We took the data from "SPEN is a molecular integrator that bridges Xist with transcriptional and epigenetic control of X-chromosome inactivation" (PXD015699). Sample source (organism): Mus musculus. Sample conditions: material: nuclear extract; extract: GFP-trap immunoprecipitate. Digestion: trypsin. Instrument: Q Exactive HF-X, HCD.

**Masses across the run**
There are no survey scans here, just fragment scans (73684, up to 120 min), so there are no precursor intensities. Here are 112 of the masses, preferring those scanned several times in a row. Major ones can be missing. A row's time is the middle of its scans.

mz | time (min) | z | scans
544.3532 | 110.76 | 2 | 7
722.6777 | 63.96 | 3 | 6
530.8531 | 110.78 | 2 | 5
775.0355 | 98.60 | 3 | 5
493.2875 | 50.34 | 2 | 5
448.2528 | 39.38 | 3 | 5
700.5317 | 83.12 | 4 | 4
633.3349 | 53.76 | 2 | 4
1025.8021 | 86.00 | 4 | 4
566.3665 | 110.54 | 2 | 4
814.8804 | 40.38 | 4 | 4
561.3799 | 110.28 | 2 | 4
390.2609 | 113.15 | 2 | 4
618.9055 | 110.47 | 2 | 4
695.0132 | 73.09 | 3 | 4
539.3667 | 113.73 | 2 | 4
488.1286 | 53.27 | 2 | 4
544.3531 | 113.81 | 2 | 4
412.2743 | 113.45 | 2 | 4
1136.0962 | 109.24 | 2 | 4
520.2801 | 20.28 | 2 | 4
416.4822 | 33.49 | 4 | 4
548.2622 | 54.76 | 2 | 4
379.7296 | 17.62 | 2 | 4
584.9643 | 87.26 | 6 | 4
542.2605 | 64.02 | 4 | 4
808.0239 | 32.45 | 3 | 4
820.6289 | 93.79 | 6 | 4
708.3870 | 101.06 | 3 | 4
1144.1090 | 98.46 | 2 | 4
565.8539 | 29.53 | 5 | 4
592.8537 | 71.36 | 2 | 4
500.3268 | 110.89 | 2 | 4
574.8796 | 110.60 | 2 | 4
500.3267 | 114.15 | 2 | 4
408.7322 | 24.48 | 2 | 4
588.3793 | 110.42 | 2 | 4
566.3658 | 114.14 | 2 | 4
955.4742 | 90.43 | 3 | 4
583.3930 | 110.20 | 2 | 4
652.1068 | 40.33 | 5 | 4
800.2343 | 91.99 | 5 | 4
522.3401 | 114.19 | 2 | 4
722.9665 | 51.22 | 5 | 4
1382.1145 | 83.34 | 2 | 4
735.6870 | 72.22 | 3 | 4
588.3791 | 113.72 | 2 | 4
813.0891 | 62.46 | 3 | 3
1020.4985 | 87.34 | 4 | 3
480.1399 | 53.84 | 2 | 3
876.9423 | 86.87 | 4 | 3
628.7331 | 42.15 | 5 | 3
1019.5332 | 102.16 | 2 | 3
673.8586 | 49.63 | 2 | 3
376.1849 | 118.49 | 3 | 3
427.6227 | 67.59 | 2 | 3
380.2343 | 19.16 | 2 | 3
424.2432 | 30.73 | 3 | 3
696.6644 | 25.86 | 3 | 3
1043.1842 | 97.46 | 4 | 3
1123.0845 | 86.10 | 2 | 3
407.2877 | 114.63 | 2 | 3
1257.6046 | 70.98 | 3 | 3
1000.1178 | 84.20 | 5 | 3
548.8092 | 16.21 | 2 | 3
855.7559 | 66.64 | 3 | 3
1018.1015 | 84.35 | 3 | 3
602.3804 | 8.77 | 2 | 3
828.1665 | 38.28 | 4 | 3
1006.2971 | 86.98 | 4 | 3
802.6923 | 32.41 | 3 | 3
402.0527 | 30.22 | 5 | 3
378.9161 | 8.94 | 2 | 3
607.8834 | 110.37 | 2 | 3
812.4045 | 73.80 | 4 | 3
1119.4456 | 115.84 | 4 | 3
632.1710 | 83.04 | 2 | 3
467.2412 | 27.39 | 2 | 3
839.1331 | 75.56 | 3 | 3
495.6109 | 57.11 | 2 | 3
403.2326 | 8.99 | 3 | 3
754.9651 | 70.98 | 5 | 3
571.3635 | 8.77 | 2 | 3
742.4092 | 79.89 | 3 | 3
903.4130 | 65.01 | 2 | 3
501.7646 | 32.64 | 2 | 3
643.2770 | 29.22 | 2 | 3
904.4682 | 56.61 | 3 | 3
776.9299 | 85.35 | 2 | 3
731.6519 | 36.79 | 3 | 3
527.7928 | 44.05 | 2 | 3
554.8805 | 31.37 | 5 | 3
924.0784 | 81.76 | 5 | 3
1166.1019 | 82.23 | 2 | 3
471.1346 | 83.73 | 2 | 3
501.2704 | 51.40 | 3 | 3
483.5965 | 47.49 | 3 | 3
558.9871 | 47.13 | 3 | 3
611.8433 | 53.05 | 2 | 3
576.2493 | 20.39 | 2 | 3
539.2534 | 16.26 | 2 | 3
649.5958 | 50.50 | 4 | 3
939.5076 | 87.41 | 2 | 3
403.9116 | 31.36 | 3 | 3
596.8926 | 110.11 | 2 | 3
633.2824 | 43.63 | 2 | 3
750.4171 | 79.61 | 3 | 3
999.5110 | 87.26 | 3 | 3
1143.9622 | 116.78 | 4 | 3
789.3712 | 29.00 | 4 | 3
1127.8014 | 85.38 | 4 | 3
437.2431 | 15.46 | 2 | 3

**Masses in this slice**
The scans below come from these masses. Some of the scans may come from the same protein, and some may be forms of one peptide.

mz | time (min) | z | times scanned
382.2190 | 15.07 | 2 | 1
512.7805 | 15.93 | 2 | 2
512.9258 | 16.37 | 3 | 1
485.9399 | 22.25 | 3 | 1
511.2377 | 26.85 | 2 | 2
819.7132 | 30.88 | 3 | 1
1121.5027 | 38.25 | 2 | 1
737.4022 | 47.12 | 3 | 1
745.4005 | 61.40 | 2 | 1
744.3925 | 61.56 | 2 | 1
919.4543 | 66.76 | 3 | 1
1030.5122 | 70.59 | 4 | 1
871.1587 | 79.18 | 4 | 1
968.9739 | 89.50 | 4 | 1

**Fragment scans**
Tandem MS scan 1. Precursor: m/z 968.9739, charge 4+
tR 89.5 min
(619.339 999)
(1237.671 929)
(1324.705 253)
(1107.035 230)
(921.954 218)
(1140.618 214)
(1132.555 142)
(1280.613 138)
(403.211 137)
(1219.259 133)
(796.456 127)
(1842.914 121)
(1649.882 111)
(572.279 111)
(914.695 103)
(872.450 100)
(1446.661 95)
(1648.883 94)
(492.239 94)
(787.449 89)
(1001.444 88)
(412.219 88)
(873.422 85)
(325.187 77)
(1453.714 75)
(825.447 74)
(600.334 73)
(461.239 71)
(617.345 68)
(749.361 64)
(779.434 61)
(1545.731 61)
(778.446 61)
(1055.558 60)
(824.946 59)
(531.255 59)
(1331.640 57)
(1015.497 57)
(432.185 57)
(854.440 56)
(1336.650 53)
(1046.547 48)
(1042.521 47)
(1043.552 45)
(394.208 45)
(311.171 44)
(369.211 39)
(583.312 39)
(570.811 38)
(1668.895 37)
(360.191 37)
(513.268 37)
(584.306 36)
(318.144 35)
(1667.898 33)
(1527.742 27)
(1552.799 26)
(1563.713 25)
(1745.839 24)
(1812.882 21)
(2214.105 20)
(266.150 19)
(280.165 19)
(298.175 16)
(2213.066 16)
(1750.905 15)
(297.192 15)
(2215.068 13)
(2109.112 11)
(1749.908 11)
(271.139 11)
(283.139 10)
Explained peaks: 1107.035 y18++ | 921.954 y15++ | 1842.914 y15 | 572.279 y4 | 1446.661 y11 | 1001.444 y7 | 873.422 y14++ | 1453.714 y25++ | 749.361 b7 | 1545.731 y12 | 1331.640 y10 | 1336.650 y23++ | 1527.742 y12-H2O | 1745.839 y14 | 2213.066 y18 | 2215.068 b21
Candidate peptides:
1) AFPYGNVAFPHLTSSAPSWPSLVDTTKQWDYYAR [probable, 90%]

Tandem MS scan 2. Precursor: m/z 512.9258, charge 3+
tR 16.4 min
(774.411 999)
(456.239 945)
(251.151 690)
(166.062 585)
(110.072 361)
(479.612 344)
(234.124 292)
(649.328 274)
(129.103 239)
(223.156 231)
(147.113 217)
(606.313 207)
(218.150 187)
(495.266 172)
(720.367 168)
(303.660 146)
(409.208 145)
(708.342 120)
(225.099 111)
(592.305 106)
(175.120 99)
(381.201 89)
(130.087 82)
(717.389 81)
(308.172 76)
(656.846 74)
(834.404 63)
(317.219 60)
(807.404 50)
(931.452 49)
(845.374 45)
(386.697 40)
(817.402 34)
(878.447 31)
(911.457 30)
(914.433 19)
Explained peaks: 129.103 y1-H2O | 147.113 y1 | 720.367 b6 | 409.208 b7++ | 130.087 y1-NH3 | 817.402 b7
Candidate peptides:
1) GEEKYLPELMAEK [probable, 90%]
Probable second peptide in the scan: IHGGTNQVAK [z=2] - 218.150 y2 | 251.151 b2 | 308.172 b3 | 317.219 y3 | 708.342 b7 | 717.389 y7 | 774.411 y8 | 878.447 b9

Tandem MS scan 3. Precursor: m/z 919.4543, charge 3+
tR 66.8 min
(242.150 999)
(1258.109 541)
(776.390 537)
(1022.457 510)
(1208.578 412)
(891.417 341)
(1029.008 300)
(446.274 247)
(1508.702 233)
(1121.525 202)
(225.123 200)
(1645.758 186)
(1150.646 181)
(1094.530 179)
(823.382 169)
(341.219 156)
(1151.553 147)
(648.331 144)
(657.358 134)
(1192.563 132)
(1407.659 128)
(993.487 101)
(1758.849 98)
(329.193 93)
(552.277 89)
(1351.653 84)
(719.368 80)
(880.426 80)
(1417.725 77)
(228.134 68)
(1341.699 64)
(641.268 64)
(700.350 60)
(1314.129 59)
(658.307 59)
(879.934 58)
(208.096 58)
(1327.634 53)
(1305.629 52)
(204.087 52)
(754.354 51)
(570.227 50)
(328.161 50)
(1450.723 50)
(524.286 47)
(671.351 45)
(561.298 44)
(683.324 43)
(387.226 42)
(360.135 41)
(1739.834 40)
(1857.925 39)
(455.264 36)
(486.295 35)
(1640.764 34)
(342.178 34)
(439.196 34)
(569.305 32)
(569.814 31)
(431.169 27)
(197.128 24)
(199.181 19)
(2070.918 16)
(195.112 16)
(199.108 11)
Explained peaks: 242.150 b2 | 1258.109 y24++ | 776.390 y8 | 1022.457 y10 | 1208.578 y23++ | 891.417 y9 | 1029.008 y20++ | 446.274 y4 | 1508.702 y15 | 1121.525 y11 | 225.123 b2-NH3 | 1645.758 y16 | 1094.530 y21++ | 823.382 y16++ | 341.219 b3 | 1151.553 y22++ | 648.331 y6 | 1192.563 y12 | 1407.659 y14 | 993.487 y19++ | 1758.849 y17 | 552.277 b5-NH3 | 719.368 y7 | 228.134 internal-QV | 700.350 b6 | 879.934 y17++ | 754.354 b7-NH3 | 328.161 internal-VNN | 561.298 y5 | 683.324 b6-NH3 | 360.135 internal-NNM | 1857.925 y18 | 455.264 b4 | 342.178 internal-QVN | 569.305 b5 | 431.169 internal-NNMA
Candidate peptides:
1) IQVNNMAQVLHTQSAVMDGASDSALR [confident, 99%]

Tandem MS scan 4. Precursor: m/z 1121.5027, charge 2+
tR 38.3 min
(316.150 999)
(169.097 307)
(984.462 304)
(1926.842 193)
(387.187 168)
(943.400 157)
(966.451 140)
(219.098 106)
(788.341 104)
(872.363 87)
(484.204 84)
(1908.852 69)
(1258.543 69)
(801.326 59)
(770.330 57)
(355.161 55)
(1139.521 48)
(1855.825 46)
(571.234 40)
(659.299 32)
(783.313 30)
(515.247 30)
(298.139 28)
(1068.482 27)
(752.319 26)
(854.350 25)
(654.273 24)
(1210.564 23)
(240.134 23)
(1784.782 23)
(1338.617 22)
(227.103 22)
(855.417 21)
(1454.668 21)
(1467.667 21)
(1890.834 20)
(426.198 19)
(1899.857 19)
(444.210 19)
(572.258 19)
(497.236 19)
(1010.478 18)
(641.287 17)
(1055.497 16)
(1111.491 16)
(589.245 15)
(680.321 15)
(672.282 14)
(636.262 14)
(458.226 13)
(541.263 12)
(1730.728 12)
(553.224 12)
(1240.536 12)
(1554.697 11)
Explained peaks: 316.150 y3 | 169.097 internal-AP | 984.462 b10 | 1926.842 b19 | 387.187 y4 | 966.451 b10-H2O | 219.098 y2 | 788.341 b8 | 484.204 internal-PEQE | 1908.852 b19-H2O | 1258.543 y12 | 770.330 b8-H2O | 355.161 internal-PEQ | 1855.825 b18 | 571.234 internal-PEQES | 659.299 b7 | 515.247 b5 | 298.139 b3-NH3 | 1210.564 b12 | 240.134 internal-AAP | 1784.782 b17 | 1338.617 b13 | 227.103 internal-EP | 1454.668 y14 | 1467.667 b14 | 426.198 b4-H2O | 444.210 b4 | 497.236 b5-H2O | 641.287 b7-H2O | 680.321 internal-PVPEQE | 672.282 internal-PEQEST | 458.226 y5 | 541.263 b11++ | 1240.536 y12-H2O | 1554.697 b15
Candidate peptides:
1) EGKEAGSEPVPEQESTEAAPAE [confident, 99%]

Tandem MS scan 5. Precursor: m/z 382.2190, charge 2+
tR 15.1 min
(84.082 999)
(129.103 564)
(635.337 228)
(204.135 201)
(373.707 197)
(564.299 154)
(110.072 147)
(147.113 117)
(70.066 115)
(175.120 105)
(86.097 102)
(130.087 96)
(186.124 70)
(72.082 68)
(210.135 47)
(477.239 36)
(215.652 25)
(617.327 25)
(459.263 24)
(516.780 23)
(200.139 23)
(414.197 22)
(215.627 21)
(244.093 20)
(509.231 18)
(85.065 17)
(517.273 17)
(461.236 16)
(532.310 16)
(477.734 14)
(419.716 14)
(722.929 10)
Explained peaks: 84.082 imm(K-NH3) | 129.103 y1-H2O | 635.337 y7 | 204.135 y2 | 373.707 precursor-NH3++ | 564.299 y6 | 147.113 y1 | 130.087 y1-NH3 | 186.124 y2-H2O | 72.082 imm(V) | 617.327 b7 | 200.139 b2 | 461.236 b5
Candidate peptides:
1) KASSSVGK [confident, 99%]

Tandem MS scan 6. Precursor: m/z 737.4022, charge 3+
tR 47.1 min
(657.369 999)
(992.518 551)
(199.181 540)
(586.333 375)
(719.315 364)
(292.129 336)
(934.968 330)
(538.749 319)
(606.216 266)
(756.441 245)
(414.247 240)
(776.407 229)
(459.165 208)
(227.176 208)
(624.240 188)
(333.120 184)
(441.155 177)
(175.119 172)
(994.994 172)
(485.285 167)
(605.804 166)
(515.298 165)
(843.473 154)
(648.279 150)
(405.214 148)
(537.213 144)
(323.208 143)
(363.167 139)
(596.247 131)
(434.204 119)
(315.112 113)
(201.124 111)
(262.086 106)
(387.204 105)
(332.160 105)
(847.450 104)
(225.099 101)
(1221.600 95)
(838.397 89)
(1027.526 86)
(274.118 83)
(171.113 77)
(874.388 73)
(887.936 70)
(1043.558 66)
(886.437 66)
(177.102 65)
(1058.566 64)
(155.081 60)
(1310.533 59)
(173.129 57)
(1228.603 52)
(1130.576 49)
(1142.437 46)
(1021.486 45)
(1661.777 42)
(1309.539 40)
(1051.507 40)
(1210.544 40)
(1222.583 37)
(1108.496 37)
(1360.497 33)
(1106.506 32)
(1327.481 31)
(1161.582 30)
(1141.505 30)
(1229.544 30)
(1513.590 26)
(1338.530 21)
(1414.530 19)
Explained peaks: 657.369 y7 | 992.518 y20++ | 199.181 a2 | 586.333 y6 | 756.441 y8 | 414.247 y4 | 227.176 b2 | 175.119 y1 | 515.298 y5 | 843.473 y9 | 323.208 internal-PPK | 363.167 internal-FTN | 434.204 internal-QGFT | 1058.566 y11
Candidate peptides:
1) LIPPKPSSQGFTNSVAATPAAR [probable, 90%]

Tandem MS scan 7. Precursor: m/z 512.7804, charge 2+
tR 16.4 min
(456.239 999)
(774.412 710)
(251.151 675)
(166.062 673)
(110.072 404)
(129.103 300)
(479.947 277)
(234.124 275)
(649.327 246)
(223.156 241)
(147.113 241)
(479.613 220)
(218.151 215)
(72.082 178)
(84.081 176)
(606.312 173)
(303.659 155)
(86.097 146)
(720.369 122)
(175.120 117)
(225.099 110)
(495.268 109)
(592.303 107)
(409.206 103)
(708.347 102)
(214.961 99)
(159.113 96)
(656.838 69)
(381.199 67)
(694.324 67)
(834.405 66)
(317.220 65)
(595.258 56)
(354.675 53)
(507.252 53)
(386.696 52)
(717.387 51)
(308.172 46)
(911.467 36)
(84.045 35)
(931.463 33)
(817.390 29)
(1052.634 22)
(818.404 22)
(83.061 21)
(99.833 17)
Explained peaks: 456.239 y9++ | 774.412 y8 | 251.151 b2 | 110.072 imm(H) | 129.103 y1-H2O | 223.156 a2 | 147.113 y1 | 218.151 y2 | 72.082 imm(V) | 84.081 imm(K-NH3) | 86.097 imm(L/I) | 708.347 b7 | 317.220 y3 | 354.675 b7++ | 717.387 y7 | 308.172 b3 | 911.467 y9 | 84.045 imm(Q-NH3)
Candidate peptides:
1) IHGGTNQVAK [confident, 99%]

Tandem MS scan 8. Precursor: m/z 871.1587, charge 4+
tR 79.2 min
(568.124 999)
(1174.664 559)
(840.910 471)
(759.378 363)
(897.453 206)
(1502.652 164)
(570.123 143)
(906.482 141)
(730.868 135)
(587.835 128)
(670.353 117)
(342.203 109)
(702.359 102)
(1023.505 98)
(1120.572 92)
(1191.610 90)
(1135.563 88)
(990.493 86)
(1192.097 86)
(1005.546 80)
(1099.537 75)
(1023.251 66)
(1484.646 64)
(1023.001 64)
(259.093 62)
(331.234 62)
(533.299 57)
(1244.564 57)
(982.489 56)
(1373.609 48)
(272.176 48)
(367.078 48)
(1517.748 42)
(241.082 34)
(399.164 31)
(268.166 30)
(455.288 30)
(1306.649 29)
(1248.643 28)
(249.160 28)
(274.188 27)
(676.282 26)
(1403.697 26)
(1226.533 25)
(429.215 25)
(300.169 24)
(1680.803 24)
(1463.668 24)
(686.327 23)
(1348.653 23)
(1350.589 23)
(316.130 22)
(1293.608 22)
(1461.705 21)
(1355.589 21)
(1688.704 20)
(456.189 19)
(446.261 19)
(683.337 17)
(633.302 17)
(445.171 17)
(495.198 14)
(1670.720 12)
Explained peaks: 840.910 y15++ | 759.378 y14++ | 897.453 y16++ | 1502.652 b15 | 906.482 y8 | 730.868 y13++ | 670.353 y6 | 342.203 b3 | 702.359 y12++ | 1120.572 y10 | 990.493 y17++ | 1005.546 y9 | 1484.646 b15-H2O | 259.093 internal-EE | 331.234 y3 | 533.299 y5 | 1244.564 b13 | 1373.609 b14 | 272.176 internal-WL-CO | 1517.748 y14 | 241.082 internal-EE-H2O | 399.164 internal-PWD | 455.288 b4 | 1306.649 y11 | 1403.697 y12 | 429.215 internal-EWL | 300.169 internal-WL | 1680.803 y15 | 316.130 internal-EW | 1355.589 b14-H2O | 456.189 internal-GPWD | 446.261 y4 | 445.171 internal-EEW | 1670.720 b16-H2O
Candidate peptides:
1) LVELSGGTGGDEEEEWLYGGPWDVHVHSDLAK [confident, 99%]

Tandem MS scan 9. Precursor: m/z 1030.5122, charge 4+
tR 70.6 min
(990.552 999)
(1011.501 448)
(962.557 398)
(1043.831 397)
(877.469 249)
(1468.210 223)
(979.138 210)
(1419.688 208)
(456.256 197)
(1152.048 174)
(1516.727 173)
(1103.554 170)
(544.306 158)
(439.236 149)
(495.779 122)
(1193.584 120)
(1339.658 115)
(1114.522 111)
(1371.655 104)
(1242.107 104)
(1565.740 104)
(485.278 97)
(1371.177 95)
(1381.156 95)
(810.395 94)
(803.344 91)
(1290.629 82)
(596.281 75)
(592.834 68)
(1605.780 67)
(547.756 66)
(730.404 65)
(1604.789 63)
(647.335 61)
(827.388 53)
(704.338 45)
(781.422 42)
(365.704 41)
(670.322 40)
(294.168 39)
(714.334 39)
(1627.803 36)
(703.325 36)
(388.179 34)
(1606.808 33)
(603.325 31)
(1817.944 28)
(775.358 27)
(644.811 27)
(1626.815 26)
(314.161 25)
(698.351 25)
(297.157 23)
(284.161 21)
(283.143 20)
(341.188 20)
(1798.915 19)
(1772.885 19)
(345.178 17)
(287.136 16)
Explained peaks: 990.552 b8 | 962.557 a8 | 1043.831 y28+++ | 877.469 b7 | 1468.210 y26++ | 979.138 y26+++ | 1152.048 y20++ | 1516.727 y27++ | 544.306 b9++ | 439.236 b7++ | 495.779 b8++ | 1193.584 y21-H2O++ | 592.834 b10++ | 730.404 b6 | 365.704 b6++ | 294.168 b2 | 341.188 y3-H3PO4 | 1798.915 b16-H2O
Candidate peptides:
1) HRPEPLFIPPPPSSYTPNPTSYSGATLYQSQLRS(+79.97)PR [unlikely, 25%]
2) HRPEPLFIPPPPSSYTPNPTSYSGATLY(+79.97)QSQLRSPR [unlikely, 10%]
3) HRPEPLFIPPPPSSYTPNPTSY(+79.97)SGATLYQSQLRSPR [unlikely, 10%]
Same sequence; the site is what is uncertain.

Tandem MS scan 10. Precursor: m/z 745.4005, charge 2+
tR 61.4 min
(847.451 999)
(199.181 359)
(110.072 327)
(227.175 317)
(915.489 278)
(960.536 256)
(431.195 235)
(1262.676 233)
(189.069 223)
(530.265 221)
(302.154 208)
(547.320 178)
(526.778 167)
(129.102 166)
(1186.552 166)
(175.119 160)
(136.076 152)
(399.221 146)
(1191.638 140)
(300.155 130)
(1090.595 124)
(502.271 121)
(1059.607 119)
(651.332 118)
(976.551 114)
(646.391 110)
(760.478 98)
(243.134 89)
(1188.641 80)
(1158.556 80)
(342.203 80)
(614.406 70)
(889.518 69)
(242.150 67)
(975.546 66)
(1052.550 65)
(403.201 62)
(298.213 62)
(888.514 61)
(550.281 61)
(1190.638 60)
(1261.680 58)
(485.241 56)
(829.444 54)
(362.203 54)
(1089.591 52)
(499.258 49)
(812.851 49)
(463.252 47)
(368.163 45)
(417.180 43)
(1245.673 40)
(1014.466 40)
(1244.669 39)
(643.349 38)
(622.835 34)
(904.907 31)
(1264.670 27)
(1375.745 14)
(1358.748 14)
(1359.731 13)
Explained peaks: 847.451 y8 | 960.536 y9 | 431.195 b4 | 189.069 b2 | 530.265 b5 | 302.154 b3 | 129.102 y1-H2O | 399.221 internal-GLEV | 300.155 internal-GLE | 502.271 a5 | 1059.607 y10 | 651.332 y6 | 1188.641 y11 | 342.203 internal-LEV | 403.201 a4 | 550.281 y5 | 829.444 y8-H2O | 362.203 y3 | 463.252 y4 | 643.349 b6 | 1358.748 y13
Candidate peptides:
1) MGLEVIPVTSTTNK [confident, 99%]
Probable second peptide in the scan: ILATNSELVGTLTR [z=2] - 175.119 y1 | 227.175 b2 | 298.213 b3 | 547.320 y5 | 646.391 y6 | 888.514 y8 | 975.546 y9 | 1089.591 y10 | 1190.638 y11 | 1261.680 y12

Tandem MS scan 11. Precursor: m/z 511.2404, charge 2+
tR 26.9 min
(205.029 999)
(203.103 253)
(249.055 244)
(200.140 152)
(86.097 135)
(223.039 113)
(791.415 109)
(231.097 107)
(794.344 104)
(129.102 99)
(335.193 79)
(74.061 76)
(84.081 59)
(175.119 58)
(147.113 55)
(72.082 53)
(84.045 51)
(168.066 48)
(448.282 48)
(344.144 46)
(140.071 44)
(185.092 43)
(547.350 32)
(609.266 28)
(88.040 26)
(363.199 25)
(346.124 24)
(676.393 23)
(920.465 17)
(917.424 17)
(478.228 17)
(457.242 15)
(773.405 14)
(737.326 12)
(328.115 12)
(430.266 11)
Explained peaks: 200.140 a2 | 86.097 imm(L/I) | 794.344 y7 | 74.061 imm(T) | 175.119 y1 | 84.045 imm(Q-NH3) | 609.266 y5 | 88.040 imm(D) | 363.199 y3 | 478.228 y4 | 737.326 y6
Candidate peptides:
1) NLGQMDTSR [confident, 99%]

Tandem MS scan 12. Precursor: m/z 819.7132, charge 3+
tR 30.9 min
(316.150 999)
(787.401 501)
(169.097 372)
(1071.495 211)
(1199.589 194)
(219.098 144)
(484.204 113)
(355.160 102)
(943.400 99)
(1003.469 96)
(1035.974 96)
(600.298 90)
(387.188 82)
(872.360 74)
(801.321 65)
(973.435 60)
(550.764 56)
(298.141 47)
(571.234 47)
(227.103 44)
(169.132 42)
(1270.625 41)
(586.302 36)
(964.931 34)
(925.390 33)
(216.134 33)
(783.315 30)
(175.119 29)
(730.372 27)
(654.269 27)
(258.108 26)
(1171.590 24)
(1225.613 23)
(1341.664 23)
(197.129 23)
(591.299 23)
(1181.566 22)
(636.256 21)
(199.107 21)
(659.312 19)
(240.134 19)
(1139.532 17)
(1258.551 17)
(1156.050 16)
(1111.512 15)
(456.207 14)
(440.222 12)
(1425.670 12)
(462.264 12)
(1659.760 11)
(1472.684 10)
Against scan 4, this peptide measures about 215.13 Da heavier. Recurring here: that scan's y2, y3, y4 and y12. Shifted by that mass: scan 4's b5 to 730.372 (b7 here), b8 to 1003.469 (b10 here), b10 to 1199.589 (b12 here).
Explained peaks: 316.150 y3 | 787.401 b8 | 169.097 internal-AP | 1071.495 b21++ | 1199.589 b12 | 219.098 y2 | 484.204 internal-PEQE | 355.160 internal-PEQ | 1003.469 b10 | 1035.974 b20++ | 600.298 b12++ | 387.188 y4 | 550.764 b11++ | 298.141 y3-H2O | 571.234 internal-PEQES | 227.103 internal-EP | 169.132 internal-PV-CO | 216.134 b2 | 730.372 b7 | 258.108 internal-EQ | 1171.590 a12 | 197.129 internal-PV | 591.299 b12-H2O++ | 199.107 b2-NH3 | 240.134 internal-AAP | 1258.551 y12 | 1111.512 b22-NH3++
Candidate peptides:
1) SKEGKEAGSEPVPEQESTEAAPAE [probable, 90%]

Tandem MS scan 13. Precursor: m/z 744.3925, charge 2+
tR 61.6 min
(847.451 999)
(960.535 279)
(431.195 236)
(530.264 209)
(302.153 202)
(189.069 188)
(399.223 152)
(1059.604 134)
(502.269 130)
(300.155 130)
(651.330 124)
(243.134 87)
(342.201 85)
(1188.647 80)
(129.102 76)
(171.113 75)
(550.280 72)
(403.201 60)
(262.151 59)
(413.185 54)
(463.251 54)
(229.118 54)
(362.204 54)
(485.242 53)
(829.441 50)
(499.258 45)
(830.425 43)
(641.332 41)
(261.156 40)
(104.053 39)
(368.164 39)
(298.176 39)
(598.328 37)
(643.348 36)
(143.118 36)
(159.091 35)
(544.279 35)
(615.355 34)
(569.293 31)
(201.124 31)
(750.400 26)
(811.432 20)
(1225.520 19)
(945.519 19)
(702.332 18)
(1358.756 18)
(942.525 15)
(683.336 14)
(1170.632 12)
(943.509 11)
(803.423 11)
Compared with scan 10, the neutral mass is about 2.02 Da lighter. Shared peaks include scan 10's y3, y4, y5, y6, y8, y9 and y10. Shifted by that mass: that scan's b6 to 641.332.
Explained peaks: 847.451 y8 | 960.535 y9 | 1059.604 y10 | 651.330 y6 | 129.102 y1-H2O | 171.113 internal-GL | 550.280 y5 | 463.251 y4 | 362.204 y3 | 829.441 y8-H2O | 830.425 y8-NH3 | 641.332 b6 | 261.156 y2 | 104.053 imm(M) | 298.176 internal-PVT | 143.118 internal-GL-CO | 201.124 internal-VT | 750.400 y7 | 942.525 y9-H2O | 1170.632 y11 | 943.509 y9-NH3
Candidate peptides:
1) M(+15.99)GLE(-18.01)VIPVTSTTNK [possible, 55%]

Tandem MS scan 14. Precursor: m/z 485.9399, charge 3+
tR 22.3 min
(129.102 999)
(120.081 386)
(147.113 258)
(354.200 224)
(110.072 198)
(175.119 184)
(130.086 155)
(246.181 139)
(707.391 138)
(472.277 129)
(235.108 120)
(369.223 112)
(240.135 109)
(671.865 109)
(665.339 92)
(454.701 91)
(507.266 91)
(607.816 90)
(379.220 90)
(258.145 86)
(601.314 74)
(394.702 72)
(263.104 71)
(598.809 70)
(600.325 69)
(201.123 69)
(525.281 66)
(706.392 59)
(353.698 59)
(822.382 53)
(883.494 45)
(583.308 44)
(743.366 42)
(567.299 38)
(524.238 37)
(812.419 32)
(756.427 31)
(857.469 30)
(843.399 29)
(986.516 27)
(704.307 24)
Explained peaks: 129.102 y1-H2O | 147.113 y1 | 354.200 b3-NH3 | 130.086 y1-NH3 | 246.181 y2 | 472.277 y4 | 671.865 y11++ | 607.816 y10++ | 598.809 y10-H2O++ | 583.308 y5-NH3 | 857.469 y7 | 986.516 y8
Candidate peptides:
1) IKEVEEKQPEVK [confident, 99%]

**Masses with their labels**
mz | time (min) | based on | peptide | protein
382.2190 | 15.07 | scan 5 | KASSSVGK | Fip1l1
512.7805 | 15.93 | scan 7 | IHGGTNQVAK | Trerf1
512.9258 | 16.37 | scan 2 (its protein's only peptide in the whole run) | GEEKYLPELMAEK | Khdrbs2 (rests on one peptide)
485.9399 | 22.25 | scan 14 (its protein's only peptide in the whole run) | IKEVEEKQPEVK | Qser1 (rests on one peptide)
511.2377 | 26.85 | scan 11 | NLGQMDTSR | Trerf1
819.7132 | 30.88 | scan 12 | SKEGKEAGSEPVPEQESTEAAPAE | Fip1l1
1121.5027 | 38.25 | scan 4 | EGKEAGSEPVPEQESTEAAPAE | Fip1l1
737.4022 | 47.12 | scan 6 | LIPPKPSSQGFTNSVAATPAAR | Trerf1
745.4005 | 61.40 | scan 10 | MGLEVIPVTSTTNK | Fip1l1
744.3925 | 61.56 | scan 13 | M(+15.99)GLE(-18.01)VIPVTSTTNK (uncertain) | Fip1l1, if the peptide is right
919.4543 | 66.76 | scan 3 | IQVNNMAQVLHTQSAVMDGASDSALR | Trerf1
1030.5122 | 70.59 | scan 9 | HRPEPLFIPPPPSSYTPNPTSYSGATLYQSQLRS(+79.97)PR (only a guess) | Trerf1, if the peptide is right
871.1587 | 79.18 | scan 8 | LVELSGGTGGDEEEEWLYGGPWDVHVHSDLAK | Fip1l1
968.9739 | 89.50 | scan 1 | AFPYGNVAFPHLTSSAPSWPSLVDTTKQWDYYAR | Fip1l1

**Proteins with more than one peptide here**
- Scans 1, 4, 5, 8, 10 and 12: 6 peptides of Pre-mRNA 3'-end-processing factor FIP1 (Fip1l1, Q9D824). These scans cover residues 9-40, 196-209, 263-270, 408-441 and 558-581 of its 581 residues. Scan 13 may belong here too.
- Scans 3, 6, 7 and 11: 4 peptides of Transcriptional-regulating factor 1 (Trerf1, Q8BXJ2). These scans cover residues 73-81, 157-182, 598-619 and 1042-1051 of its 1205 residues. Scan 9 may belong here too.